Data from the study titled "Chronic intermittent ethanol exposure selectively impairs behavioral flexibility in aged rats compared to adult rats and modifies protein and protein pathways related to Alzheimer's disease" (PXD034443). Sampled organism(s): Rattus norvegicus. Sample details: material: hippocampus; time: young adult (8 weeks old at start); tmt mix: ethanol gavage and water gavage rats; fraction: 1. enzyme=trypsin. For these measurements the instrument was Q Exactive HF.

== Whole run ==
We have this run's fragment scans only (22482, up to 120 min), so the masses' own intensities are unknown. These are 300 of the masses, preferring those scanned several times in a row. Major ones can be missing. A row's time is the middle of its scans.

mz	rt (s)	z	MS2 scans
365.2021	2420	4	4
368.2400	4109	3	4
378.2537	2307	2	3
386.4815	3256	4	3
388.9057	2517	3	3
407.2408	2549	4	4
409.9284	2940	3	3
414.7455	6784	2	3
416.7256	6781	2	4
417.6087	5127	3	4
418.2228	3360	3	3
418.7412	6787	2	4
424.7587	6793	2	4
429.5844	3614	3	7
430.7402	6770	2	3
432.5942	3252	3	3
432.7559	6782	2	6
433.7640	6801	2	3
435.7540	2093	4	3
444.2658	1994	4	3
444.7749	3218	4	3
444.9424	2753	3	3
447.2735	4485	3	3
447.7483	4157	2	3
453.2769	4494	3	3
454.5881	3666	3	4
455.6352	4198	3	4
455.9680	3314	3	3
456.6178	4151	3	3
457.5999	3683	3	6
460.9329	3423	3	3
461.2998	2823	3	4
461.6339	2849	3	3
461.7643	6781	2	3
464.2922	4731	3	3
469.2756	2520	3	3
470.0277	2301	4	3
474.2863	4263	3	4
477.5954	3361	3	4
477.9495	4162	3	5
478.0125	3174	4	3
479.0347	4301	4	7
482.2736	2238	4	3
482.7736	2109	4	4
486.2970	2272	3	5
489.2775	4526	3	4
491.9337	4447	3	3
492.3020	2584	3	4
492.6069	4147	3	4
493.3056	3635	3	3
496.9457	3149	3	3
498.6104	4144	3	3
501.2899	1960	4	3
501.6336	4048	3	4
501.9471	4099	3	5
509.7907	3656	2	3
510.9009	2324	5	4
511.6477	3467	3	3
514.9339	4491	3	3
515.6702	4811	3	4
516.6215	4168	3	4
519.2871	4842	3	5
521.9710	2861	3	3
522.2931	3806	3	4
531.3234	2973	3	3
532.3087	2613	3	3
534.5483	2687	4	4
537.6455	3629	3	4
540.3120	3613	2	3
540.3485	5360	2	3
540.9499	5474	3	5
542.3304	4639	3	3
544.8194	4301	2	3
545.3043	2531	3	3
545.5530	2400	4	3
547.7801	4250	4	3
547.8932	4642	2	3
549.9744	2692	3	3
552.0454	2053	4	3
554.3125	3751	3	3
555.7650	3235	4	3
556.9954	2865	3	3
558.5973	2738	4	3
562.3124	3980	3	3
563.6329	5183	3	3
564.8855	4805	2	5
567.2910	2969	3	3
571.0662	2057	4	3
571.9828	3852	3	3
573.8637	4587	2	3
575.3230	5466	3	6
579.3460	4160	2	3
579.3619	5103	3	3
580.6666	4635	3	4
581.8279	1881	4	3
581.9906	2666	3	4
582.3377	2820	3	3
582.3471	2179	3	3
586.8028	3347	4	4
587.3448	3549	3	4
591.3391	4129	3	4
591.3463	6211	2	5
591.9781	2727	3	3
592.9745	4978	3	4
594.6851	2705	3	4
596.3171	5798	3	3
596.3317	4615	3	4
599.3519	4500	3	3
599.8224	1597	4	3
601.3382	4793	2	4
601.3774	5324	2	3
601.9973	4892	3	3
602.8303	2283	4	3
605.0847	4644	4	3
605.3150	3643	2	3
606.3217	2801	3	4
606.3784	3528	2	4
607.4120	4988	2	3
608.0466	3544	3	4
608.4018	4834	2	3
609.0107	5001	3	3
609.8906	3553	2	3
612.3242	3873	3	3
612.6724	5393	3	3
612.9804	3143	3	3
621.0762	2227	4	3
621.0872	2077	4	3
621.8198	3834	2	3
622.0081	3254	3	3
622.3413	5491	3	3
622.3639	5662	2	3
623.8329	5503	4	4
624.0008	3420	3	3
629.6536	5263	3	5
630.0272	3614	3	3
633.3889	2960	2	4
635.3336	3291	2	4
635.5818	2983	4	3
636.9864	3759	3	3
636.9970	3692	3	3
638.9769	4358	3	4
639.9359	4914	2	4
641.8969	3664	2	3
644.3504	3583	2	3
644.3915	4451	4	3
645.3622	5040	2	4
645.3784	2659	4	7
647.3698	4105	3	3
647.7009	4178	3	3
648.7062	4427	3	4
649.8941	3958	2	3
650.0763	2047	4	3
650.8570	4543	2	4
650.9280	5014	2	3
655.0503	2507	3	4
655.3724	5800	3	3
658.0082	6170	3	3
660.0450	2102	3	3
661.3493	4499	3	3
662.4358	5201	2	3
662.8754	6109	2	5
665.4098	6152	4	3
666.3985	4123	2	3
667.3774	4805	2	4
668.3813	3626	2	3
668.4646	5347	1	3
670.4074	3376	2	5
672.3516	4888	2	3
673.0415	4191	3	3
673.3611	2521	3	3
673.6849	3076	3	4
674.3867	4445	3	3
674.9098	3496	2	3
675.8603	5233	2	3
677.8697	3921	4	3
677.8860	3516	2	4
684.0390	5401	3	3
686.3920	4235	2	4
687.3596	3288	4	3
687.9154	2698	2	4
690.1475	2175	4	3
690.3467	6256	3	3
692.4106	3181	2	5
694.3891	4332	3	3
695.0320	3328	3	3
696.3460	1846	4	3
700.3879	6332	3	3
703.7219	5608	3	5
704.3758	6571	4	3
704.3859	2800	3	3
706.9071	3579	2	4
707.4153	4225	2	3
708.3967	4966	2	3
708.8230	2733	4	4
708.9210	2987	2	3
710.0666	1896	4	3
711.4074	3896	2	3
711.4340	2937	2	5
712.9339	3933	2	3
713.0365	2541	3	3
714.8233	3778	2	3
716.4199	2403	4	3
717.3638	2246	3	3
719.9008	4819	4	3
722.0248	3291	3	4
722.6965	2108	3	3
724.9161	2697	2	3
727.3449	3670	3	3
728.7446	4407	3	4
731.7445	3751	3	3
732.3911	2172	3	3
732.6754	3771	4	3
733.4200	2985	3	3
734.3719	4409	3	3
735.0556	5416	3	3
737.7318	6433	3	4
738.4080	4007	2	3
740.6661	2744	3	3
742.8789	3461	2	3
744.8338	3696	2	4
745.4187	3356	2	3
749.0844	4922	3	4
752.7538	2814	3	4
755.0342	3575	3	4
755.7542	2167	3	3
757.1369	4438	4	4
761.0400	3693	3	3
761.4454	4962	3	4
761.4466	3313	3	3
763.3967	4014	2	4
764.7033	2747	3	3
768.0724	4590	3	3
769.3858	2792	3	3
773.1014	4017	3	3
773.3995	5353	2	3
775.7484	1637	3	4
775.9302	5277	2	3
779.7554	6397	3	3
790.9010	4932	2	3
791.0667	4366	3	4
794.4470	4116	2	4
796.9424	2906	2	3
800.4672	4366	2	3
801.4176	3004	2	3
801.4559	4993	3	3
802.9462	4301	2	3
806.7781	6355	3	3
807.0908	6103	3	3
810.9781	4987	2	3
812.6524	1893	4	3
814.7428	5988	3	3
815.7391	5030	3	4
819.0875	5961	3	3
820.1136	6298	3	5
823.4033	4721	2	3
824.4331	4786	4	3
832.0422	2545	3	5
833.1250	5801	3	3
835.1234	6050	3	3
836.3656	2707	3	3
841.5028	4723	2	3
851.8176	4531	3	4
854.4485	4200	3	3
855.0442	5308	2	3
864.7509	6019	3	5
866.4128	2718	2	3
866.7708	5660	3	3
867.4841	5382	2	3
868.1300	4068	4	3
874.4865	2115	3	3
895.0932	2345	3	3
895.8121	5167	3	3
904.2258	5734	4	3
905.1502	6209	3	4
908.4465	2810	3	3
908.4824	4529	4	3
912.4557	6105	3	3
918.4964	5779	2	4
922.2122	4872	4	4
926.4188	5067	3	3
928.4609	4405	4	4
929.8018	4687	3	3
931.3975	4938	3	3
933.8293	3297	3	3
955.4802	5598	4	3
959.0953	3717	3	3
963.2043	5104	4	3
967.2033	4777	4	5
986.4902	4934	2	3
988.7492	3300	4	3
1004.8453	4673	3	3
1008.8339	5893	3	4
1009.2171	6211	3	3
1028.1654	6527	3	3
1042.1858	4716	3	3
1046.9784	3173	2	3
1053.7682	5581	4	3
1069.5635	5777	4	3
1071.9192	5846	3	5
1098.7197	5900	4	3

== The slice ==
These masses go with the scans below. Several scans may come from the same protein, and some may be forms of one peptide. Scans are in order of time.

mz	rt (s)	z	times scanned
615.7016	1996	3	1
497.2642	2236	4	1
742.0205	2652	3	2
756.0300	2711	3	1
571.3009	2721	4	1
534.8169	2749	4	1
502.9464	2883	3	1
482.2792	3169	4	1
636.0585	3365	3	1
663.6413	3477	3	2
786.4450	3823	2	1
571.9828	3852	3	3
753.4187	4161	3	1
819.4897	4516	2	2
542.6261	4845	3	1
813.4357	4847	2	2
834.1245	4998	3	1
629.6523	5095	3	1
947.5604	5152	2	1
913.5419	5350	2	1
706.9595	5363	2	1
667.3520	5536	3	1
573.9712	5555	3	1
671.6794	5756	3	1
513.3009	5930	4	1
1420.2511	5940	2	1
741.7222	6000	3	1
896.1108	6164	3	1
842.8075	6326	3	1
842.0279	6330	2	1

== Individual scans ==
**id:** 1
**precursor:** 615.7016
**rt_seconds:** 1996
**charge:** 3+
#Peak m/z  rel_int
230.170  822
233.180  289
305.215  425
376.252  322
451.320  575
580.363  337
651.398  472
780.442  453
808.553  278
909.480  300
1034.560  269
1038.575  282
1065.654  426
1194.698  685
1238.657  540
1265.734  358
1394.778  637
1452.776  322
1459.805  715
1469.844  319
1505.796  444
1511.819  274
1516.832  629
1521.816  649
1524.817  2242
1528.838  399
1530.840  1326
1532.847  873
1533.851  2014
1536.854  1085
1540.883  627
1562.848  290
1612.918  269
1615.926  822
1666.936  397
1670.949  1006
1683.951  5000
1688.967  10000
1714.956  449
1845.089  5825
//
Annotated peaks:
451.32 y1 +K(+304.21)
580.36 y2 +E
651.40 y3 +A
780.44 y4 +E
909.48 y5 +E
1469.84 y7 +K(+304.21)Q
376.25 b1 +(+304.21)-A
808.55 b2 +K(+304.21)
1065.65 b4 +QE
1194.70 b5 +E
1265.73 b6 +A
1394.78 b7 +E
1845.09 parent
305.22 whole tag
Proposed sequence: (+304.21)-AK(+304.21)QEEAEK(+304.21) (very likely)
Source protein: Ribosome biogenesis regulatory protein homolog (Rrs1, A1A5P2)

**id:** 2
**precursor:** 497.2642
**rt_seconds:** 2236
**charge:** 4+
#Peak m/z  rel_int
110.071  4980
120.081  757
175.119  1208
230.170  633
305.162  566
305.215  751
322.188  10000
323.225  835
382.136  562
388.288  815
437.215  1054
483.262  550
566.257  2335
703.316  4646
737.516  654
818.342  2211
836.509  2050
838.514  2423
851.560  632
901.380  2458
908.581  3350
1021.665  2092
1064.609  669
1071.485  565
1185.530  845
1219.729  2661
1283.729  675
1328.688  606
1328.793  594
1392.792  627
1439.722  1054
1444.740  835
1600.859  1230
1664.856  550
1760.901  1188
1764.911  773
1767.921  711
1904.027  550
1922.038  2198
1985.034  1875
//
Annotated peaks:
175.12 y1 +R
322.19 y2 +F
437.22 y3 +D
566.26 y4 +E
703.32 y5 +H
818.34 y6 +D
737.52 b1 +(+304.21)-K(+304.21)
851.56 b2 +N
908.58 b3 +G
1021.67 b4 +L
1283.73 b6 +M(+15.99)D
1664.86 b9 +HED
305.16 y2-NH3
901.38 y7-CH4SO
1071.49 y9-CH4SO
1185.53 y10-CH4SO
1219.73 b6-CH4SO
1600.86 b9-CH4SO
382.14 int DHE
110.07 immonium H
120.08 immonium F
305.22 whole tag
Proposed sequence: (+304.21)-K(+304.21)NGLM(+15.99)DHEDFR (near certain)
Source protein: Actinin alpha 2 (Actn2, A0A8I6ARF4)

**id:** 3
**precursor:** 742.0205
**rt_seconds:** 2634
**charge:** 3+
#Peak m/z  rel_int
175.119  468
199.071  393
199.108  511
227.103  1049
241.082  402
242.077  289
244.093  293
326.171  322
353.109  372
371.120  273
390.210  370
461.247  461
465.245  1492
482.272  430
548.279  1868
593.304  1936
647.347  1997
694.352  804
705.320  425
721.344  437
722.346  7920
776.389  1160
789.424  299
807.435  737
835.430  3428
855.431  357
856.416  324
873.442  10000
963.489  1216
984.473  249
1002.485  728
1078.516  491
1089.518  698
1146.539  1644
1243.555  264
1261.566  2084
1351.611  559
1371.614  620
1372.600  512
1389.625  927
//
Annotated peaks:
175.12 y1 +R
390.21 y3 +SQ
461.25 y4 +A
548.28 y5 +S
647.35 y6 +V
776.39 y7 +E
873.44 y8 +P
1002.49 y9 +E
1089.52 y10 +S
1146.54 y11 +G
1261.57 y12 +N(+0.98)
1389.63 y13 +Q
465.25 b1 +(+304.21)-C(+57.02)
593.30 b2 +Q
722.35 b3 +E
835.43 b4 +I
963.49 b5 +Q
1078.52 b6 +N(+0.98)
1351.61 b9 +GSE
855.43 y8-H2O
856.42 y8-NH3
984.47 y9-H2O
1243.56 y12-H2O
1371.61 y13-H2O
1372.60 y13-NH3
705.32 b3-NH3
694.35 a3
807.44 a4
199.11 int EP-CO
227.10 int EP
244.09 int QN(+0.98)
326.17 int PEV
Proposed sequence: (+304.21)-C(+57.02)QEIQN(+0.98)GSEPEVSASQR (near certain)
Source protein: Protein SGT1 homolog (Sugt1, B0BN85)

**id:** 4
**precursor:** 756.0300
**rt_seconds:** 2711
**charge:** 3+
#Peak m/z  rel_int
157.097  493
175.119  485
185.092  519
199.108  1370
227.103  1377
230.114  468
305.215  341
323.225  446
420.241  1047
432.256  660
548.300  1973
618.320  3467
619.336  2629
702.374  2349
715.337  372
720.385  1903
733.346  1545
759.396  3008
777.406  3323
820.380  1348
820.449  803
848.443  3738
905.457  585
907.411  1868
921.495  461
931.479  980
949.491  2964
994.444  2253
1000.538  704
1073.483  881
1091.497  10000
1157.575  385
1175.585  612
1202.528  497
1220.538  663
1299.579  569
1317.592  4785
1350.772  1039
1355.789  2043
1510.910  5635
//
Annotated peaks:
175.12 y1 +R
432.26 y4 +SLG
618.32 y6 +GE
733.35 y7 +N(+0.98)
820.38 y8 +S
907.41 y9 +S
994.44 y10 +S
1091.50 y11 +P
1220.54 y12 +E
1317.59 y13 +P
420.24 b1 +(+304.21)-D
548.30 b2 +Q
619.34 b3 +A
720.39 b4 +T
777.41 b5 +G
848.44 b6 +A
949.49 b7 +T
1175.59 b9 +PE
715.34 y7-H2O
1073.48 y11-H2O
1202.53 y12-H2O
1299.58 y13-H2O
702.37 b4-H2O
759.40 b5-H2O
931.48 b7-H2O
1157.58 b9-H2O
820.45 a6
921.50 a7
157.10 int PS-CO
185.09 int PS
199.11 int TP
227.10 int PE
230.11 int ATG
305.22 whole tag
Proposed sequence: (+304.21)-DQATGATPEPSSSN(+0.98)GESLGR (near certain)
Source protein: Phosphatidylinositol transfer protein, membrane-associated 2 (Pitpnm2, A0A8I6AUE0)

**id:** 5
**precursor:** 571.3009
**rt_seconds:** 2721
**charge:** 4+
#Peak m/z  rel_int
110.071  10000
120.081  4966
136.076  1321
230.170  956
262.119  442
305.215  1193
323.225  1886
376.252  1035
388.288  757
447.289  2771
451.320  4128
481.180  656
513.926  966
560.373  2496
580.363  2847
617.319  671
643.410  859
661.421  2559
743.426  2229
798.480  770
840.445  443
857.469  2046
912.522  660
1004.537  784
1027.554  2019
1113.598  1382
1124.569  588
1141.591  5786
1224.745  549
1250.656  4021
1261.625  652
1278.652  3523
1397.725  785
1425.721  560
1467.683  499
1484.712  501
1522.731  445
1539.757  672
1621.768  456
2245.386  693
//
Annotated peaks:
451.32 y1 +K(+304.21)
580.36 y2 +E
743.43 y3 +Y
857.47 y4 +N
1004.54 y5 +F
1484.71 y9
1621.77 y10 +H
376.25 b1 +(+304.21)-A
447.29 b2 +A
560.37 b3 +L
661.42 b4 +T
798.48 b5 +H
912.52 b6 +N
1027.55 b7 +D
1141.59 b8 +N
1278.65 b9 +H
1425.72 b10 +F
1539.76 b11 +N
513.93 b11³⁺
840.45 y4-NH3
1467.68 y9-NH3
643.41 b4-H2O
1124.57 b8-NH3
1261.63 b9-NH3
1522.73 b11-NH3
1113.60 a8
1250.66 a9
1397.73 a10
262.12 int FN
481.18 int HNDN
110.07 immonium H
120.08 immonium F
136.08 immonium Y
305.22 whole tag
Proposed sequence: (+304.21)-AALTHNDNHFNYEK(+304.21) (near certain)
Source protein: Beta-chimaerin (Chn2, Q03070)

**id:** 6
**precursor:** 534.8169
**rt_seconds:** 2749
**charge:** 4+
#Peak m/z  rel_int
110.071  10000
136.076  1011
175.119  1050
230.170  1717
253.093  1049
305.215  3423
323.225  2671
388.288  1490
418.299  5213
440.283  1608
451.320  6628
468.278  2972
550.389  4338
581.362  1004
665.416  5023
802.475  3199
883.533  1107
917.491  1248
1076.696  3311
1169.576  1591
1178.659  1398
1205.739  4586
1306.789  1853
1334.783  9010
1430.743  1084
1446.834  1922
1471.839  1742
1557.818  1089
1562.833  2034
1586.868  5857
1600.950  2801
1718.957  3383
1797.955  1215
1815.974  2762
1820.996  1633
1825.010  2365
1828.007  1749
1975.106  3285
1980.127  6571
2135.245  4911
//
Annotated peaks:
451.32 y1 +K(+304.21)
550.39 y2 +V
665.42 y3 +D
802.48 y4 +H
1718.96 y9
418.30 b1 +(+304.21)-L
1076.70 b4 +PEK(+304.21)
1205.74 b5 +E
1334.78 b6 +E
1471.84 b7 +H
1586.87 b8 +D
1306.79 a6
253.09 int HD
917.49 int PEK(+304.21)EE
110.07 immonium H
305.22 whole tag
Proposed sequence: (+304.21)-LPEK(+304.21)EEHDVK(+304.21) (near certain)
Source protein: Bromodomain PHD finger transcription factor (Bptf, A0A8I5ZVH2)

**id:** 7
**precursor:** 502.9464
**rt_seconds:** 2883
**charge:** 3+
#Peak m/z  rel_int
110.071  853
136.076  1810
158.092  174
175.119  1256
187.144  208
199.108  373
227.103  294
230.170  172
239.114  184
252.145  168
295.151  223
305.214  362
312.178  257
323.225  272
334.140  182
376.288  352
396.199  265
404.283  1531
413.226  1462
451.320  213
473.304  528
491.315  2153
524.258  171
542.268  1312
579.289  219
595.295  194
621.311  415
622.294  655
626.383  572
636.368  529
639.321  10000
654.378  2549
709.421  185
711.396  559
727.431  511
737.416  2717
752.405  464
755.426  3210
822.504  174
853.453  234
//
Annotated peaks:
175.12 y1 +R
312.18 y2 +H
413.23 y3 +T
542.27 y4 +E
639.32 y5 +P
752.41 y6 +I
853.45 y7 +T
404.28 b1 +(+304.21)-V
491.32 b2 +S
654.38 b3 +Y
755.43 b4 +T
158.09 y1-NH3
295.15 y2-NH3
396.20 y3-NH3
524.26 y4-H2O
621.31 y5-H2O
622.29 y5-NH3
473.30 b2-H2O
636.37 b3-H2O
737.42 b4-H2O
376.29 a1
626.38 a3
727.43 a4
199.11 int PE-CO
227.10 int PE
239.11 int TH
110.07 immonium H
136.08 immonium Y
305.21 whole tag
Proposed sequence: (+304.21)-VSYTIPETHR (near certain)
Source protein: Phosphatidylinositol transfer protein, membrane-associated 2 (Pitpnm2, A0A8I6AUE0)

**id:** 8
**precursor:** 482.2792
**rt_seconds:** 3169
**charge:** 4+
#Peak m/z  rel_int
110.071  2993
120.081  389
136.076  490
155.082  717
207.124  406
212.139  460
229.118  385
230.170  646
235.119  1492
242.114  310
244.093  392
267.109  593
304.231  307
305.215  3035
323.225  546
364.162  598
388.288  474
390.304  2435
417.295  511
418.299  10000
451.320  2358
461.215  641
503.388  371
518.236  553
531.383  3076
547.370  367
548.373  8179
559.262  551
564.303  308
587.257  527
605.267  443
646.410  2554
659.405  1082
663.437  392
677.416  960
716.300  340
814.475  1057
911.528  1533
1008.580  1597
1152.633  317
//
Annotated peaks:
451.32 y1 +K(+304.21)
548.37 y2 +P
677.42 y3 +E
814.48 y4 +H
911.53 y5 +P
1008.58 y6 +P
1152.63 y8 +SG
418.30 b1 +(+304.21)-L
531.38 b2 +I
646.41 b3 +D
659.41 y3-H2O
390.30 a1
503.39 a2
155.08 int GP
207.12 int PH-CO
229.12 int ID
235.12 int PH
242.11 int SGP
244.09 int DQ
267.11 int HE
364.16 int PHE
461.22 int PPHE
110.07 immonium H
305.22 whole tag
Proposed sequence: (+304.21)-LIDQSGPPHEPK(+304.21) (near certain)
Source protein: Double-stranded RNA-specific adenosine deaminase (Adar, P55266)

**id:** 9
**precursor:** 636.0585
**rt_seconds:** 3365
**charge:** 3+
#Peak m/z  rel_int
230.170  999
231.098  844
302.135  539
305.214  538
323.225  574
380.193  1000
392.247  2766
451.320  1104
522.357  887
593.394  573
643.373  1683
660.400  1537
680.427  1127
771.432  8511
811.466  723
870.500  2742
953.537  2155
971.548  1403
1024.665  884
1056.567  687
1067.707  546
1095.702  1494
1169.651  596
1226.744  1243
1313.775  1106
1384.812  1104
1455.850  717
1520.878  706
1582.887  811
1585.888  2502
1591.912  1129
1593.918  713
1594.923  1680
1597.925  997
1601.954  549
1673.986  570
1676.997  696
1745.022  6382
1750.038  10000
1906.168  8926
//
Annotated peaks:
451.32 y1 +K(+304.21)
522.36 y2 +A
593.39 y3 +A
680.43 y4 +S
811.47 y5 +M
1056.57 y8 +SSA
1169.65 y9 +L
1024.67 b4
1095.70 b5 +A
1226.74 b6 +M
1313.78 b7 +S
1384.81 b8 +A
1455.85 b9 +A
1067.71 a5
1906.17 parent
305.21 whole tag
Proposed sequence: (+304.21)-K(+304.21)LSSAMSAAK(+304.21) (near certain)
Source protein: Malate dehydrogenase, cytoplasmic (Mdh1, O88989)

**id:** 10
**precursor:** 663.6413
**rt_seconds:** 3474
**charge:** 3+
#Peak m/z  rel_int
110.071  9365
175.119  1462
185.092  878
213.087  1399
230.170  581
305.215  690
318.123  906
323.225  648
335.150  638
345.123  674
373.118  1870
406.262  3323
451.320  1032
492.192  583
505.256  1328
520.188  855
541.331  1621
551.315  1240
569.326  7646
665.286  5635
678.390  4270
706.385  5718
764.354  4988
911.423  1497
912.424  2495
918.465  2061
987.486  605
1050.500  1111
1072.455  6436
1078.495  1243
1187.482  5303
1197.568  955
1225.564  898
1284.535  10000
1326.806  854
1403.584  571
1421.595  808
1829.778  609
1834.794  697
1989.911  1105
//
Annotated peaks:
175.12 y1 +R
335.15 y2 +C(+57.02)
505.26 y4 +AV
665.29 y5 +C(+57.02)
764.35 y6 +V
911.42 y7 +F
406.26 b1 +(+304.21)-T
569.33 b2 +Y
706.39 b3 +H
918.47 b5 +PD
1078.50 b6 +C(+57.02)
1225.56 b7 +F
318.12 y2-NH3
551.32 b2-H2O
541.33 a2
678.39 a3
1050.50 a6
1197.57 a7
185.09 int PD-CO
213.09 int PD
373.12 int PDC(+57.02)
520.19 int PDC(+57.02)F
110.07 immonium H
305.22 whole tag
Proposed sequence: (+304.21)-TYHPDC(+57.02)FVC(+57.02)AVC(+57.02)R (near certain)
Source protein: Actin-binding LIM protein 2 (Ablim2, Q6KC51)

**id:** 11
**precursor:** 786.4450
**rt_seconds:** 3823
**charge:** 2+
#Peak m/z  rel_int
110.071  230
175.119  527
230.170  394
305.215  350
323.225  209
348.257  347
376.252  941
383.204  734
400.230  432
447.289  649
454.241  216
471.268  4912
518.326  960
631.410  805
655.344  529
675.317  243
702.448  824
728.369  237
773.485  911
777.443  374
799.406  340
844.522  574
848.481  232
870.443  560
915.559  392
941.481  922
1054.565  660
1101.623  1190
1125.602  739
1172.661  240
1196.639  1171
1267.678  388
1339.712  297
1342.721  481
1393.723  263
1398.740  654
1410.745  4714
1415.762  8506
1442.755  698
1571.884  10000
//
Annotated peaks:
175.12 y1 +R
400.23 y3 +PQ
471.27 y4 +A
728.37 y7 +AAD
799.41 y8 +A
870.44 y9 +A
941.48 y10 +A
1054.57 y11 +L
1125.60 y12 +A
1196.64 y13 +A
376.25 b1 +(+304.21)-A
447.29 b2 +A
518.33 b3 +A
631.41 b4 +L
702.45 b5 +A
773.49 b6 +A
844.52 b7 +A
915.56 b8 +A
1101.62 b10 +AD
1172.66 b11 +A
383.20 y3-NH3
454.24 y4-NH3
348.26 a1
777.44 parent-H2O²⁺
1571.88 parent
305.22 whole tag
Proposed sequence: (+304.21)-AAALAAAAADAPQR (near certain)
Source protein: Nedd4 family interacting protein 2 (Ndfip2, A0A8I6G338)

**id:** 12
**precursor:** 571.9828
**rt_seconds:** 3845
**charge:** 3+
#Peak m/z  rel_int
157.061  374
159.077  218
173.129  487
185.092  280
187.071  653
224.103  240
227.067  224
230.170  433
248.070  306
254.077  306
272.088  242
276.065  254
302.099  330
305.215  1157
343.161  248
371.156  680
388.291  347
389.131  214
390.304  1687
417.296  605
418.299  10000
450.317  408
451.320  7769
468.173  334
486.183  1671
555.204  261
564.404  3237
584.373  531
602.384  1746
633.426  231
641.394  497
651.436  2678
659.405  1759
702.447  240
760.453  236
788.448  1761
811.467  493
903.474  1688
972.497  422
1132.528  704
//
Annotated peaks:
451.32 y1 +K(+304.21)
564.40 y2 +L
651.44 y3 +S
811.47 y4 +C(+57.02)
418.30 b1 +(+304.21)-I
602.38 b3 +PS
659.41 b4 +G
788.45 b5 +E
903.47 b6 +D
633.43 y3-H2O
584.37 b3-H2O
641.39 b4-H2O
1132.53 b8-H2O
390.30 a1
760.45 a5
159.08 int GE-CO
185.09 int PS
187.07 int GE
248.07 int C(+57.02)S
276.07 int DC(+57.02)
302.10 int GED
371.16 int PSGE
389.13 int SGED
486.18 int PSGED
305.22 whole tag
Proposed sequence: (+304.21)-IPSGEDC(+57.02)SLK(+304.21) (near certain)
Source protein: Protein SGT1 homolog (Sugt1, B0BN85)

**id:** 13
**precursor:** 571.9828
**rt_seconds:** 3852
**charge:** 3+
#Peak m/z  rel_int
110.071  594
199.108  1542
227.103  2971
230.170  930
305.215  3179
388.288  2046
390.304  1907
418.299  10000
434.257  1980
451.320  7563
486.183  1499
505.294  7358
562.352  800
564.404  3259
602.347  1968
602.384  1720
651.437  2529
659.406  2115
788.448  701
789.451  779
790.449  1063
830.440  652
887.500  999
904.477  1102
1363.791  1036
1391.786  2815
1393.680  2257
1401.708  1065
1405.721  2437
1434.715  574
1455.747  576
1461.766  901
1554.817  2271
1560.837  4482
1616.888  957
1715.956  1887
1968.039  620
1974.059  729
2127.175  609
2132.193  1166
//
The same precursor as scan 12 and at about the same time. Recurring here: that scan's b1, b3, b4, b5, y1, y2 and y3.
Annotated peaks:
451.32 y1 +K(+304.21)
564.40 y2 +L
651.44 y3 +S
418.30 b1 +(+304.21)-I
602.38 b3 +PS
659.41 b4 +G
788.45 b5 +E
390.30 a1
486.18 int PSGED
305.22 whole tag
Proposed sequence: (+304.21)-IPSGEDC(+57.02)SLK(+304.21) (near certain)
Source protein: Protein SGT1 homolog (Sugt1, B0BN85)

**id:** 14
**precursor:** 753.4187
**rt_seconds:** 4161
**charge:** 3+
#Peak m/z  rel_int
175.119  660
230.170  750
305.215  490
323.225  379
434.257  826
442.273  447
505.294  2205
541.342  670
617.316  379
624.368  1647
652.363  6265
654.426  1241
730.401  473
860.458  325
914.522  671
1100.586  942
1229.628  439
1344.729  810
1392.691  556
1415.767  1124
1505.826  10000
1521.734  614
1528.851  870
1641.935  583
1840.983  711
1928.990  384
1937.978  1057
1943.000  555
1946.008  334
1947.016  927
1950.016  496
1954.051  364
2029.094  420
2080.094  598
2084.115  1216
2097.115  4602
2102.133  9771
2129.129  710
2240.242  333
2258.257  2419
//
Annotated peaks:
175.12 y1 +R
617.32 y4 +WQQ
730.40 y5 +L
914.52 y7 +AI
1100.59 y9 +GE
1229.63 y10 +E
1392.69 y11 +Y
1521.73 y12 +E
1344.73 b6
1415.77 b7 +A
1528.85 b8 +I
1641.94 b9 +L
2084.12 b12 +WQQ
2258.26 parent
305.22 whole tag
Proposed sequence: (+304.21)-K(+304.21)EYEGEAILWQQR (near certain)
Source protein: Protein phosphatase 1 regulatory inhibitor subunit 16B (Ppp1r16b, D4AA72)

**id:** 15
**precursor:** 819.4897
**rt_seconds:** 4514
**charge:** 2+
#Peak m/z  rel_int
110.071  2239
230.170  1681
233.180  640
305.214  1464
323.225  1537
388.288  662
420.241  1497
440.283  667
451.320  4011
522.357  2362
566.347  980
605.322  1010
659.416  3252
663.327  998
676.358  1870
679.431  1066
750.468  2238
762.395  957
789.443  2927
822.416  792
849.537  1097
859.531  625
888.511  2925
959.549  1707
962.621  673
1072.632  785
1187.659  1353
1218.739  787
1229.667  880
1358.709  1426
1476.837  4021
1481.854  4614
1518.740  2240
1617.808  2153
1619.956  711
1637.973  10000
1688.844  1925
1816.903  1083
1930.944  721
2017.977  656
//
Annotated peaks:
451.32 y1 +K(+304.21)
566.35 y2 +D
679.43 y3 +L
750.47 y4 +A
849.54 y5 +V
962.62 y6 +L
1218.74 y9 +GQA
420.24 b1 +(+304.21)-N(+0.98)
605.32 b3 +GQ
676.36 b4 +A
789.44 b5 +L
888.51 b6 +V
959.55 b7 +A
1072.63 b8 +L
1187.66 b9 +D
1637.97 parent
305.21 whole tag
Proposed sequence: (+304.21)-N(+0.98)GQALVALDK(+304.21) (near certain)
Source protein: Actin-binding LIM protein 2 (Ablim2, Q6KC51)

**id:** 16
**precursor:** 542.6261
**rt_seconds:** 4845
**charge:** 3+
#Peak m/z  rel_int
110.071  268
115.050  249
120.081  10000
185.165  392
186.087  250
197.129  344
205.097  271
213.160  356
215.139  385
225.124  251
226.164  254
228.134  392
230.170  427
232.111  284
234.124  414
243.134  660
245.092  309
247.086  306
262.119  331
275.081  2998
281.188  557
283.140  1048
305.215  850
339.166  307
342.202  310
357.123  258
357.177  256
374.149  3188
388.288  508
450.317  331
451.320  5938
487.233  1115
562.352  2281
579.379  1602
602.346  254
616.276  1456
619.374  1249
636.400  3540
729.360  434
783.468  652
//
Annotated peaks:
451.32 y1 +K(+304.21)
226.16 y1²⁺
579.38 y2 +Q
636.40 y3 +G
783.47 y4 +F
275.08 b2 +NC(+57.02)
374.15 b3 +V
487.23 b4 +I
616.28 b5 +E
729.36 b6 +L
562.35 y2-NH3
619.37 y3-NH3
357.12 b3-NH3
247.09 a2
185.17 int VI-CO
186.09 int GQ
205.10 int FG
213.16 int VI
215.14 int IE-CO
225.12 int IE-H2O
228.13 int LN
234.12 int NF-CO
243.13 int IE
262.12 int NF
339.17 int ELN-H2O
342.20 int VIE
357.18 int ELN
120.08 immonium F
305.22 whole tag
Proposed sequence: NC(+57.02)VIELNFGQK(+304.21) (near certain)
Source protein: Heterogeneous nuclear ribonucleoprotein U-like protein 2 (Hnrnpul2, A6HZV0)

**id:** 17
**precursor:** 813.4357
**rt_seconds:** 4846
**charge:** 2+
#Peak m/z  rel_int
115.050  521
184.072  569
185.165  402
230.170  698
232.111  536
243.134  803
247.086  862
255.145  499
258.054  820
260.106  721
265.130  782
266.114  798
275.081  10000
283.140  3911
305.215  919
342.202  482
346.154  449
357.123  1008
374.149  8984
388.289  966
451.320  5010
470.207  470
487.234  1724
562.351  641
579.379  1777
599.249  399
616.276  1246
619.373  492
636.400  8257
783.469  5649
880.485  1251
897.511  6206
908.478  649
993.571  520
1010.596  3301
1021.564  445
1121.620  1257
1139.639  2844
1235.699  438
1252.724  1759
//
The same neutral mass as scan 16, in a different charge state and at about the same time. The peaks in common include that scan's b2, b3, b4, b5, y1, y2, y3 and y4.
Annotated peaks:
451.32 y1 +K(+304.21)
579.38 y2 +Q
636.40 y3 +G
783.47 y4 +F
897.51 y5 +N
1010.60 y6 +L
1139.64 y7 +E
1252.72 y8 +I
275.08 b2 +NC(+57.02)
374.15 b3 +V
487.23 b4 +I
616.28 b5 +E
562.35 y2-NH3
619.37 y3-NH3
880.49 y5-NH3
993.57 y6-NH3
1121.62 y7-H2O
1235.70 y8-NH3
258.05 b2-NH3
357.12 b3-NH3
470.21 b4-NH3
599.25 b5-NH3
247.09 a2
346.15 a3
232.11 int C(+57.02)V-CO
243.13 int IE
260.11 int C(+57.02)V
342.20 int VIE
305.22 whole tag
Proposed sequence: NC(+57.02)VIELNFGQK(+304.21) (near certain)
Source protein: Heterogeneous nuclear ribonucleoprotein U-like protein 2 (Hnrnpul2, A6HZV0)

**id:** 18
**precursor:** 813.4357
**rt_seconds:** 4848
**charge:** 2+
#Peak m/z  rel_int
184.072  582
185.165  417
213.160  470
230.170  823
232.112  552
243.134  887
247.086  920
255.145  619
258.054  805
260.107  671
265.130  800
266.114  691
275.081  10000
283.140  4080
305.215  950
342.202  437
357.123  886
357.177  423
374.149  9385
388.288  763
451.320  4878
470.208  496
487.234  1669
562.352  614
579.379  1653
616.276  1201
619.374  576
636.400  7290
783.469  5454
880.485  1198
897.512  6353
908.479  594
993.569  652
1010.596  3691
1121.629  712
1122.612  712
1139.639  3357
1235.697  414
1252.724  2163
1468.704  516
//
Same precursor as scan 17 and at about the same time. Recurring here: that scan's y1, y2, y3, y4, y5, y6, y7 and y8.
Annotated peaks:
451.32 y1 +K(+304.21)
579.38 y2 +Q
636.40 y3 +G
783.47 y4 +F
897.51 y5 +N
1010.60 y6 +L
1139.64 y7 +E
1252.72 y8 +I
275.08 b2 +NC(+57.02)
374.15 b3 +V
487.23 b4 +I
616.28 b5 +E
562.35 y2-NH3
619.37 y3-NH3
880.49 y5-NH3
993.57 y6-NH3
1121.63 y7-H2O
1122.61 y7-NH3
1235.70 y8-NH3
258.05 b2-NH3
357.12 b3-NH3
470.21 b4-NH3
247.09 a2
185.17 int VI-CO
213.16 int VI
232.11 int C(+57.02)V-CO
243.13 int IE
260.11 int C(+57.02)V
342.20 int VIE
357.18 int ELN
305.22 whole tag
Proposed sequence: NC(+57.02)VIELNFGQK(+304.21) (near certain)
Source protein: Heterogeneous nuclear ribonucleoprotein U-like protein 2 (Hnrnpul2, A6HZV0)

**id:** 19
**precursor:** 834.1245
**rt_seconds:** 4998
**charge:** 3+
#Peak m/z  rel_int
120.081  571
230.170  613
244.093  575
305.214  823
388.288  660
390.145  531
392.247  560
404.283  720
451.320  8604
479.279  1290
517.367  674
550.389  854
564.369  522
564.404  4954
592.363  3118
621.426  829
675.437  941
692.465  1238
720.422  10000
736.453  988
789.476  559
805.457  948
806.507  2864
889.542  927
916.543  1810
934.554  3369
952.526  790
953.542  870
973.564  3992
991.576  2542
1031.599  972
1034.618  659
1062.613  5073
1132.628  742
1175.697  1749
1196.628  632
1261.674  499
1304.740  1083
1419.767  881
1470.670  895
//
Annotated peaks:
451.32 y1 +K(+304.21)
564.40 y2 +L
692.47 y3 +Q
806.51 y4 +N
953.54 y5 +M(+15.99)
1196.63 y7 +DQ
392.25 b1 +(+304.21)-S
479.28 b2 +S
592.36 b3 +I
720.42 b4 +Q
934.55 b6 +IT
991.58 b7 +G
1062.61 b8 +A
1175.70 b9 +L
1304.74 b10 +E
1419.77 b11 +D
675.44 y3-NH3
789.48 y4-NH3
889.54 y5-CH4SO
1132.63 y7-CH4SO
1261.67 y8-CH4SO
916.54 b6-H2O
973.56 b7-H2O
564.37 a3
1034.62 a8
244.09 int DQ
390.15 int QM(+15.99)N
305.21 whole tag
Proposed sequence: (+304.21)-SSIQITGALEDQM(+15.99)NQLK(+304.21) (near certain)
Source protein: Actinin alpha 2 (Actn2, A0A8I6ARF4)
Another precursor seems to contribute: (+304.21)-VLC(+57.02)QFC(+57.02)DQDPAQDAVK(+304.21), charge 3, m/z 834.76; its peaks: b2 517.37, y2 550.39, y3 621.43, y4 736.45, b4 805.46, b5 952.53, b9 1470.67

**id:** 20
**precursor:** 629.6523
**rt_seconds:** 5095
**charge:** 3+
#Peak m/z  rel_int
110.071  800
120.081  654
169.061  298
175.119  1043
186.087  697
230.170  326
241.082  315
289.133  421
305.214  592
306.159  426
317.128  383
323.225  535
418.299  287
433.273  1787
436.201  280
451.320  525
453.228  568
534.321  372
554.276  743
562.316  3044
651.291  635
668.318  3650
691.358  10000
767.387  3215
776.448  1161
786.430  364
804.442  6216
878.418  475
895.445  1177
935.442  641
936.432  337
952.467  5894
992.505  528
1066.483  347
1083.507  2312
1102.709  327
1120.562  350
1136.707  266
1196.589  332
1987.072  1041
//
Annotated peaks:
175.12 y1 +R
306.16 y2 +M
453.23 y3 +F
554.28 y4 +T
668.32 y5 +N
767.39 y6 +V
895.45 y7 +Q
952.47 y8 +G
1083.51 y9 +M
1196.59 y10 +L
433.27 b1 +(+304.21)-Q
562.32 b2 +E
691.36 b3 +E
804.44 b4 +L
992.51 b6 +MG
1120.56 b7 +Q
289.13 y2-NH3
436.20 y3-NH3
651.29 y5-NH3
878.42 y7-NH3
935.44 y8-NH3
1066.48 y9-NH3
786.43 b4-H2O
534.32 a2
776.45 a4
186.09 int GQ
317.13 int MGQ
120.08 immonium F
305.21 whole tag
Proposed sequence: (+304.21)-QEELMGQVNTFMR (near certain)
Source protein: Deoxyguanosine kinase (Dguok, A0A0G2K478)

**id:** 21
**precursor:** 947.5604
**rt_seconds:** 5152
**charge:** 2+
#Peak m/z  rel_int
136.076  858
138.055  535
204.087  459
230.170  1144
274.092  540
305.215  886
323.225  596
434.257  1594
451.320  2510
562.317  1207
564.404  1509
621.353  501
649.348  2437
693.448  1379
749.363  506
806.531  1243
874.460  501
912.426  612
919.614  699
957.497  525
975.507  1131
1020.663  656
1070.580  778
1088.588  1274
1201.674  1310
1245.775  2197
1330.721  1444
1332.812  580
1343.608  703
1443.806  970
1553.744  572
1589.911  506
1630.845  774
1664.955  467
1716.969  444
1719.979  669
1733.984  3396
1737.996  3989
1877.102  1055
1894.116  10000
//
Annotated peaks:
451.32 y1 +K(+304.21)
564.40 y2 +L
693.45 y3 +E
806.53 y4 +L
919.61 y5 +L
1020.66 y6 +T
1245.78 y8 +PQ
1332.81 y9 +S
434.26 b1 +(+304.21)-E
562.32 b2 +Q
649.35 b3 +S
874.46 b5 +PQ
975.51 b6 +T
1088.59 b7 +L
1201.67 b8 +L
1330.72 b9 +E
1443.81 b10 +L
957.50 b6-H2O
1070.58 b7-H2O
621.35 a3
1894.12 parent
305.22 whole tag
Proposed sequence: (+304.21)-EQSPQTLLELK(+304.21) (near certain)
Source protein: Protein phosphatase 1 regulatory inhibitor subunit 16B (Ppp1r16b, D4AA72)

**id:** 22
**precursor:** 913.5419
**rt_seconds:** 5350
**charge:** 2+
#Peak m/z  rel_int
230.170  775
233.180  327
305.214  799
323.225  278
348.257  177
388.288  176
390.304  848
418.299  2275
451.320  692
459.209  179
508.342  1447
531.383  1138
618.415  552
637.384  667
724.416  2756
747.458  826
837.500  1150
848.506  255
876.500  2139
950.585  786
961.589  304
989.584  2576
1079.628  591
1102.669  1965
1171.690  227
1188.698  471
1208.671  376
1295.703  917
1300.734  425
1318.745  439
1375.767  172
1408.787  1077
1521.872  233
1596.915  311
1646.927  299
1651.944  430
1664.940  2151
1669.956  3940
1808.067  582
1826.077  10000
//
Annotated peaks:
451.32 y1 +K(+304.21)
508.34 y2 +G
637.38 y3 +E
724.42 y4 +S
837.50 y5 +I
950.59 y6 +L
1079.63 y7 +E
1208.67 y8 +E
1295.70 y9 +S
1408.79 y10 +L
418.30 b1 +(+304.21)-I
531.38 b2 +L
618.42 b3 +S
747.46 b4 +E
876.50 b5 +E
989.58 b6 +L
1102.67 b7 +I
1318.75 b9 +SE
1375.77 b10 +G
1171.69 b8-H2O
1300.73 b9-H2O
390.30 a1
848.51 a5
961.59 a6
1826.08 parent
459.21 int LSEE
305.21 whole tag
Proposed sequence: (+304.21)-ILSEELISEGK(+304.21) (near certain)
Source protein: ADP-sugar pyrophosphatase (Nudt5, Q6AY63)

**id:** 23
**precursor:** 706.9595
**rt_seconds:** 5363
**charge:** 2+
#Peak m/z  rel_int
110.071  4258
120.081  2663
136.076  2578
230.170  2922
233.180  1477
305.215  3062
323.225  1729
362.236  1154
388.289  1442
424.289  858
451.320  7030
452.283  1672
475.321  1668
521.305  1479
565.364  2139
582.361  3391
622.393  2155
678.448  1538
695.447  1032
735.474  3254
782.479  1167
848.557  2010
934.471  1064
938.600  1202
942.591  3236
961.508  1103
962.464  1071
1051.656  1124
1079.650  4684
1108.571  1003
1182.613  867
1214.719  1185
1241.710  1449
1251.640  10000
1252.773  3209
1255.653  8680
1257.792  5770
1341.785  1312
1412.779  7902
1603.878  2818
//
Annotated peaks:
451.32 y1 +K(+304.21)
565.36 y2 +N
678.45 y3 +I
938.60 y5 +FL
362.24 b1 +(+304.21)-G
475.32 b2 +I
622.39 b3 +F
735.47 b4 +L
848.56 b5 +I
120.08 immonium F
305.22 whole tag
Proposed sequence: (+304.21)-GIFLINK(+304.21) (very likely)
Source protein: Polyglutamylase complex subunit TTLL1 (Ttll1, Q5PPI9)

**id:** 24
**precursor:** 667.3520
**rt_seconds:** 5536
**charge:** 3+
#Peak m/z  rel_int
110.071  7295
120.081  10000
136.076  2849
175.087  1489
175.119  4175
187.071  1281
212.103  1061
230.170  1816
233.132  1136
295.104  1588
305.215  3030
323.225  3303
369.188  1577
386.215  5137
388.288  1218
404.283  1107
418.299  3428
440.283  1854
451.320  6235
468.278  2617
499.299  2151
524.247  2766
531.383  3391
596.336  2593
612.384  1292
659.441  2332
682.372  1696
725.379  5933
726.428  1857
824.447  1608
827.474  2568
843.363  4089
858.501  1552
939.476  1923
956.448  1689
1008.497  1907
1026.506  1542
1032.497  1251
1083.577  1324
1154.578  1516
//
Annotated peaks:
175.12 y1 +R
386.22 y3 +PN
499.30 y4 +I
612.38 y5 +L
726.43 y6 +N
827.47 y7 +T
468.28 b1 +(+304.21)-Y
596.34 b2 +Q
725.38 b3 +E
824.45 b4 +V
939.48 b5 +D
1026.51 b6 +S
369.19 y3-NH3
1008.50 b6-H2O
440.28 a1
212.10 int PN
120.08 immonium F
136.08 immonium Y
305.22 whole tag
Proposed sequence: (+304.21)-YQEVDSFTNLIPNR (near certain)
Source protein: YTH domain-containing protein 1 (Ythdc1, Q9QY02)

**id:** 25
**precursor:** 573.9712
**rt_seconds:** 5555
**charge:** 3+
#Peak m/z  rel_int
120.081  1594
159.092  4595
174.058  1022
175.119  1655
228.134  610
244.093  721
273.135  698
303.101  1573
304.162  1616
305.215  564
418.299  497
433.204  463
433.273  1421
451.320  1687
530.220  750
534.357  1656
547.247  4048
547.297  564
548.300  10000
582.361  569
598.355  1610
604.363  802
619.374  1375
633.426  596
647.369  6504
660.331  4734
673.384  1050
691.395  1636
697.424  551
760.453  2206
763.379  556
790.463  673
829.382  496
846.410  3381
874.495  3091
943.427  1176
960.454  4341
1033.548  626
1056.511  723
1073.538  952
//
Annotated peaks:
175.12 y1 +R
304.16 y2 +E
433.20 y3 +E
547.25 y4 +N
660.33 y5 +L
846.41 y6 +W
960.45 y7 +N
1073.54 y8 +L
433.27 b1 +(+304.21)-Q
548.30 b2 +D
647.37 b3 +V
760.45 b4 +L
874.50 b5 +N
530.22 y4-NH3
829.38 y6-NH3
943.43 y7-NH3
1056.51 y8-NH3
619.37 a3
228.13 int LN
244.09 int NE
159.09 immonium W
305.22 whole tag
Proposed sequence: (+304.21)-QDVLNWLNEER (near certain)
Source protein: Protein phosphatase 6, regulatory subunit 3 (Ppp6r3, A0ABK0LZ23)

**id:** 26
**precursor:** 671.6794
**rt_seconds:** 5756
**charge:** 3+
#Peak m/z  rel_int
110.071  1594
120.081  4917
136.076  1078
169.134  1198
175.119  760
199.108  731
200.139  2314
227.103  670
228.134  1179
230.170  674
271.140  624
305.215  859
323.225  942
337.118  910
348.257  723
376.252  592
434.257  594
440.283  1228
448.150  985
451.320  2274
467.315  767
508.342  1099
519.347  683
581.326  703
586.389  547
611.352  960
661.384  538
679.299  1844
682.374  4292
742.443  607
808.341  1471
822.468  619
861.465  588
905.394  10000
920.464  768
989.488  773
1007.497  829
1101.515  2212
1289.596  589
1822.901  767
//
Annotated peaks:
175.12 y1 +R
679.30 y5
808.34 y6 +E
905.39 y7 +P
1101.52 y9 +PV
1289.60 y11 +ST
228.13 b2 +NI
611.35 b6
200.14 a2
271.14 int GVN
Proposed sequence: NIGVNLLSTPVPEC(+57.02)WASR (very likely)
Source protein: KN motif and ankyrin repeat domains 4 (Kank4, D4A6X3)

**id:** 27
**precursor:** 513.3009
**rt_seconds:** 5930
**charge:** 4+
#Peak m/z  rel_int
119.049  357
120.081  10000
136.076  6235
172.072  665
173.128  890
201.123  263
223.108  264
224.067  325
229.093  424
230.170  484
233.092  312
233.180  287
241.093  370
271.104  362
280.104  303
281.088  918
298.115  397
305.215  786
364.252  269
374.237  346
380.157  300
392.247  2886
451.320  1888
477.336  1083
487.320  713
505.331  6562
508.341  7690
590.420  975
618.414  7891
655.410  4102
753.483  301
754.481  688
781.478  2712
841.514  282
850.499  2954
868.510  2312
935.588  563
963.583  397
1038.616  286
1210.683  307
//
Annotated peaks:
451.32 y1 +K(+304.21)
508.34 y2 +G
655.41 y3 +F
754.48 y4 +V
841.51 y5 +S
392.25 b1 +(+304.21)-S
505.33 b2 +L
618.41 b3 +L
781.48 b4 +Y
868.51 b5 +S
1038.62 b7 +IG
487.32 b2-H2O
850.50 b5-H2O
963.58 b6-H2O
364.25 a1
477.34 a2
590.42 a3
753.48 a4
172.07 int GN
173.13 int SI-CO
201.12 int SI
229.09 int GNG
120.08 immonium F
136.08 immonium Y
305.22 whole tag
Proposed sequence: (+304.21)-SLLYSIGNGSVFGK(+304.21) (near certain)
Source protein: Malate dehydrogenase, cytoplasmic (Mdh1, O88989)

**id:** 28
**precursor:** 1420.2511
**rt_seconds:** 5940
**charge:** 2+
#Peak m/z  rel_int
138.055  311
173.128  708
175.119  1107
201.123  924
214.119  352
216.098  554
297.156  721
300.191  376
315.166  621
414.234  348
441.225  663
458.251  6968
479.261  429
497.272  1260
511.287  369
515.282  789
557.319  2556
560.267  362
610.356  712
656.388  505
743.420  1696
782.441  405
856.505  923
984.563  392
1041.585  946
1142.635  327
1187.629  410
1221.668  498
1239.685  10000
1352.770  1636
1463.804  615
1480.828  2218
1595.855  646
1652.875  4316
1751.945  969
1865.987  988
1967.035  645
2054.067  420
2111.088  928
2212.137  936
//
Annotated peaks:
175.12 y1 +R
458.25 y3 +PW
557.32 y4 +V
656.39 y5 +V
743.42 y6 +S
856.51 y7 +L
984.56 y8 +Q
1041.59 y9 +G
1142.64 y10 +T
1239.69 y11 +P
1352.77 y12 +L
1480.83 y13 +Q
1595.86 y14 +D
1652.88 y15 +G
1751.95 y16 +V
1865.99 y17 +N
1967.04 y18 +T
2054.07 y19 +S
2111.09 y20 +G
2212.14 y21 +T
201.12 b2 +TV
300.19 b3 +V
414.23 b4 +N
515.28 b5 +T
1187.63 b12
441.23 y3-NH3
1221.67 y11-H2O
1463.80 y13-NH3
497.27 b5-H2O
610.36 b6-H2O
173.13 a2
214.12 int VN
216.10 int NT
297.16 int VNT-H2O
315.17 int VNT
Proposed sequence: TVVNTITGSTNVGDQLPTGQLSVVPWR (near certain)
Source protein: AP-3 complex subunit mu-2 (Ap3m2, P53678)

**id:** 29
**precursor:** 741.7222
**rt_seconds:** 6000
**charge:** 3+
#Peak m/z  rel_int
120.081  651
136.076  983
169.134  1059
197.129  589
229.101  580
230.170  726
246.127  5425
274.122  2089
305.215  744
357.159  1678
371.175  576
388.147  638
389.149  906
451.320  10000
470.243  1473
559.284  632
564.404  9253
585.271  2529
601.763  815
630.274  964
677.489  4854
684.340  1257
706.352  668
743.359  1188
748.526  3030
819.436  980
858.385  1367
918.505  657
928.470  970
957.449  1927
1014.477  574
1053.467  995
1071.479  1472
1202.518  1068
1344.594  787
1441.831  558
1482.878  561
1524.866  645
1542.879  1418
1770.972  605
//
Annotated peaks: no ion series assigned
Proposed sequence: no reliable match

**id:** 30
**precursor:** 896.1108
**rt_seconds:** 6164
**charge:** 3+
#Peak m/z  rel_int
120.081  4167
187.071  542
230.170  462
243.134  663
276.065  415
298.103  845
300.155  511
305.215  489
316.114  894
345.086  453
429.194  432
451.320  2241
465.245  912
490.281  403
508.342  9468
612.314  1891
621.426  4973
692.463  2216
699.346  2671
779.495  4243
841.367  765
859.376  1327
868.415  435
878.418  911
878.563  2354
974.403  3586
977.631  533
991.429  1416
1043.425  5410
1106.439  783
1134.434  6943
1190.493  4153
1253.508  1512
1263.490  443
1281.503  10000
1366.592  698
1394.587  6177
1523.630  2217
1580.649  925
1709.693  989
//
Annotated peaks:
451.32 y1 +K(+304.21)
508.34 y2 +G
621.43 y3 +L
692.46 y4 +A
779.50 y5 +S
878.56 y6 +V
977.63 y7 +V
465.25 b1 +(+304.21)-C(+57.02)
612.31 b2 +F
699.35 b3 +S
859.38 b4 +C(+57.02)
974.40 b5 +D
1134.43 b6 +C(+57.02)
1281.50 b7 +F
1394.59 b8 +I
1523.63 b9 +E
1580.65 b10 +G
1709.69 b11 +E
841.37 b4-H2O
1263.49 b7-H2O
1106.44 a6
1253.51 a7
1366.59 a8
187.07 int EG
243.13 int IE
276.07 int C(+57.02)D
298.10 int EGE-H2O
300.16 int IEG
316.11 int EGE
120.08 immonium F
305.22 whole tag
Proposed sequence: (+304.21)-C(+57.02)FSC(+57.02)DC(+57.02)FIEGEVVSALGK(+304.21) (near certain)
Source protein: Actin-binding LIM protein 2 (Ablim2, Q6KC51)

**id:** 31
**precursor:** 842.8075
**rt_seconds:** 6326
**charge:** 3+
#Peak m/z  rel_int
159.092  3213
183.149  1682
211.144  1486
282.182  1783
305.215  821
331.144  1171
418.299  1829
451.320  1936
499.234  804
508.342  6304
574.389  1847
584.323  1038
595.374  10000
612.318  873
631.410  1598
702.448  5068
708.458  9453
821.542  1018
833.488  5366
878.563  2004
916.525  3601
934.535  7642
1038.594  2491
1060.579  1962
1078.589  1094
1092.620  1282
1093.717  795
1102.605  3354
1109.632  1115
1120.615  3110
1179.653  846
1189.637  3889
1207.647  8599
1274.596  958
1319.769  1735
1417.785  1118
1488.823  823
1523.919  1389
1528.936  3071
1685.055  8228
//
Annotated peaks:
451.32 y1 +K(+304.21)
508.34 y2 +G
595.37 y3 +S
708.46 y4 +I
821.54 y5 +I
878.56 y6 +G
1038.59 y7 +C(+57.02)
1109.63 y8 +A
1319.77 y10 +PL
418.30 b1 +(+304.21)-I
574.39 b3 +GV
631.41 b4 +G
702.45 b5 +A
833.49 b6 +M
934.54 b7 +T
1120.62 b8 +W
1207.65 b9 +S
1417.79 b11 +PL
1488.82 b12 +A
916.53 b7-H2O
1102.61 b8-H2O
1189.64 b9-H2O
1092.62 a8
1179.65 a9
183.15 int PL-CO
211.14 int PL
282.18 int PLA
331.14 int C(+57.02)GI
499.23 int PLAC(+57.02)G
612.32 int PLAC(+57.02)GI
159.09 immonium W
305.22 whole tag
Proposed sequence: (+304.21)-IGVGAMTWSPLAC(+57.02)GIISGK(+304.21) (near certain)
Source protein: Voltage-gated potassium channel subunit beta-1 (Kcnab1, P63144)

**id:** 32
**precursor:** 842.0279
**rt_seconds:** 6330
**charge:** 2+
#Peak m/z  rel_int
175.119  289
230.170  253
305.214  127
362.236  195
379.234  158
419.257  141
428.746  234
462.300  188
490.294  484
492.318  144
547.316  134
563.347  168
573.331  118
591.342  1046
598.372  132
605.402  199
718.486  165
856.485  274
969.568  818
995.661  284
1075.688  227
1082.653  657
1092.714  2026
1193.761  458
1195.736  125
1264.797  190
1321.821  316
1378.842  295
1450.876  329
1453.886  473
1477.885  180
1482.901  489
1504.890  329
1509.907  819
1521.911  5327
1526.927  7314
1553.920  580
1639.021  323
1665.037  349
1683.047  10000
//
Annotated peaks:
175.12 y1 +R
995.66 y9
1092.71 y10 +P
1193.76 y11 +T
1264.80 y12 +A
1321.82 y13 +G
362.24 b1 +(+304.21)-G
419.26 b2 +G
490.29 b3 +A
591.34 b4 +T
856.49 b7 +PPA
969.57 b8 +L
1082.65 b9 +L
1195.74 b10 +L
1075.69 y10-NH3
573.33 b4-H2O
462.30 a3
563.35 a4
1683.05 parent
379.23 int PPAL
492.32 int PPALL
605.40 int PPALLL
305.21 whole tag
Proposed sequence: (+304.21)-GGATPPALLLLLSR (near certain)
Source protein: Vacuolar protein sorting-associated protein 51 homolog (Vps51, A6HZC7)

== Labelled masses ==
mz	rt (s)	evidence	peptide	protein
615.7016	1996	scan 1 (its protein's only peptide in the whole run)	(+304.21)-AK(+304.21)QEEAEK(+304.21)	Rrs1 (rests on one peptide)
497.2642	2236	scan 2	(+304.21)-K(+304.21)NGLM(+15.99)DHEDFR	Actn2
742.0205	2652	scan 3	(+304.21)-C(+57.02)QEIQN(+0.98)GSEPEVSASQR	Sugt1
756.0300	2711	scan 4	(+304.21)-DQATGATPEPSSSN(+0.98)GESLGR	Pitpnm2
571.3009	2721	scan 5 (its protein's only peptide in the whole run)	(+304.21)-AALTHNDNHFNYEK(+304.21)	Chn2 (rests on one peptide)
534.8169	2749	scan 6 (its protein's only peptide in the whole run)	(+304.21)-LPEK(+304.21)EEHDVK(+304.21)	Bptf (rests on one peptide)
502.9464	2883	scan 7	(+304.21)-VSYTIPETHR	Pitpnm2
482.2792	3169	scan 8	(+304.21)-LIDQSGPPHEPK(+304.21)	Adar
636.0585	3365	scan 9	(+304.21)-K(+304.21)LSSAMSAAK(+304.21)	Mdh1
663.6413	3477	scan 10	(+304.21)-TYHPDC(+57.02)FVC(+57.02)AVC(+57.02)R	Ablim2
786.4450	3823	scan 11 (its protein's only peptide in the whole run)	(+304.21)-AAALAAAAADAPQR	Ndfip2 (rests on one peptide)
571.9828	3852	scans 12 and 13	(+304.21)-IPSGEDC(+57.02)SLK(+304.21)	Sugt1
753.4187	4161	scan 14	(+304.21)-K(+304.21)EYEGEAILWQQR	Ppp1r16b
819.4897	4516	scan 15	(+304.21)-N(+0.98)GQALVALDK(+304.21)	Ablim2
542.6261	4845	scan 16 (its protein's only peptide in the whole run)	NC(+57.02)VIELNFGQK(+304.21)	Hnrnpul2 (rests on one peptide)
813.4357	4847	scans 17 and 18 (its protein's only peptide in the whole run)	NC(+57.02)VIELNFGQK(+304.21)	Hnrnpul2 (rests on one peptide)
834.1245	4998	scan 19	(+304.21)-SSIQITGALEDQM(+15.99)NQLK(+304.21)	Actn2
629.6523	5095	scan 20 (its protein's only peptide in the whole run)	(+304.21)-QEELMGQVNTFMR	Dguok (rests on one peptide)
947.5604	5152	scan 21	(+304.21)-EQSPQTLLELK(+304.21)	Ppp1r16b
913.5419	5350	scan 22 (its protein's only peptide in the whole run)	(+304.21)-ILSEELISEGK(+304.21)	Nudt5 (rests on one peptide)
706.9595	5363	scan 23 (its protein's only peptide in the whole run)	(+304.21)-GIFLINK(+304.21)	Ttll1 (rests on one peptide)
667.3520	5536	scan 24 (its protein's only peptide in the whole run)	(+304.21)-YQEVDSFTNLIPNR	Ythdc1 (rests on one peptide)
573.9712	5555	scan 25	(+304.21)-QDVLNWLNEER	Ppp6r3
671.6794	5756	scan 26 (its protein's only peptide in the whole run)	NIGVNLLSTPVPEC(+57.02)WASR	Kank4 (rests on one peptide)
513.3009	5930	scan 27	(+304.21)-SLLYSIGNGSVFGK(+304.21)	Mdh1
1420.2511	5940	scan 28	TVVNTITGSTNVGDQLPTGQLSVVPWR	Ap3m2
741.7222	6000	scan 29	no label	-
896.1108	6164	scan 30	(+304.21)-C(+57.02)FSC(+57.02)DC(+57.02)FIEGEVVSALGK(+304.21)	Ablim2
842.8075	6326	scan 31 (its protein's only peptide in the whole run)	(+304.21)-IGVGAMTWSPLAC(+57.02)GIISGK(+304.21)	Kcnab1 (rests on one peptide)
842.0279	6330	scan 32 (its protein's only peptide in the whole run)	(+304.21)-GGATPPALLLLLSR	Vps51 (rests on one peptide)

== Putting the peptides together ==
- Scans 2 and 19: 2 peptides of Actinin alpha 2 (Actn2, A0A8I6ARF4). These scans cover residues 737-753 and 843-853 of its 968 residues.
- Scans 3, 12 and 13: 2 peptides of Protein SGT1 homolog (Sugt1, B0BN85). These scans cover residues 122-138 and 183-192 of its 336 residues.
- Scans 4 and 7: 2 peptides of Phosphatidylinositol transfer protein, membrane-associated 2 (Pitpnm2, A0A8I6AUE0). These scans cover residues 276-295 and 1102-1111 of its 1385 residues.
- Scans 9 and 27: 2 peptides of Malate dehydrogenase, cytoplasmic (Mdh1, O88989). These scans cover residues 19-32 and 239-248 of its 334 residues.
- Scans 10, 15 and 30: 3 peptides of Actin-binding LIM protein 2 (Ablim2, Q6KC51). These scans cover residues 83-113 and 162-171 of its 612 residues.
- Scans 14 and 21: 2 peptides of Protein phosphatase 1 regulatory inhibitor subunit 16B (Ppp1r16b, D4AA72). These scans cover residues 360-372 and 475-485 of its 568 residues.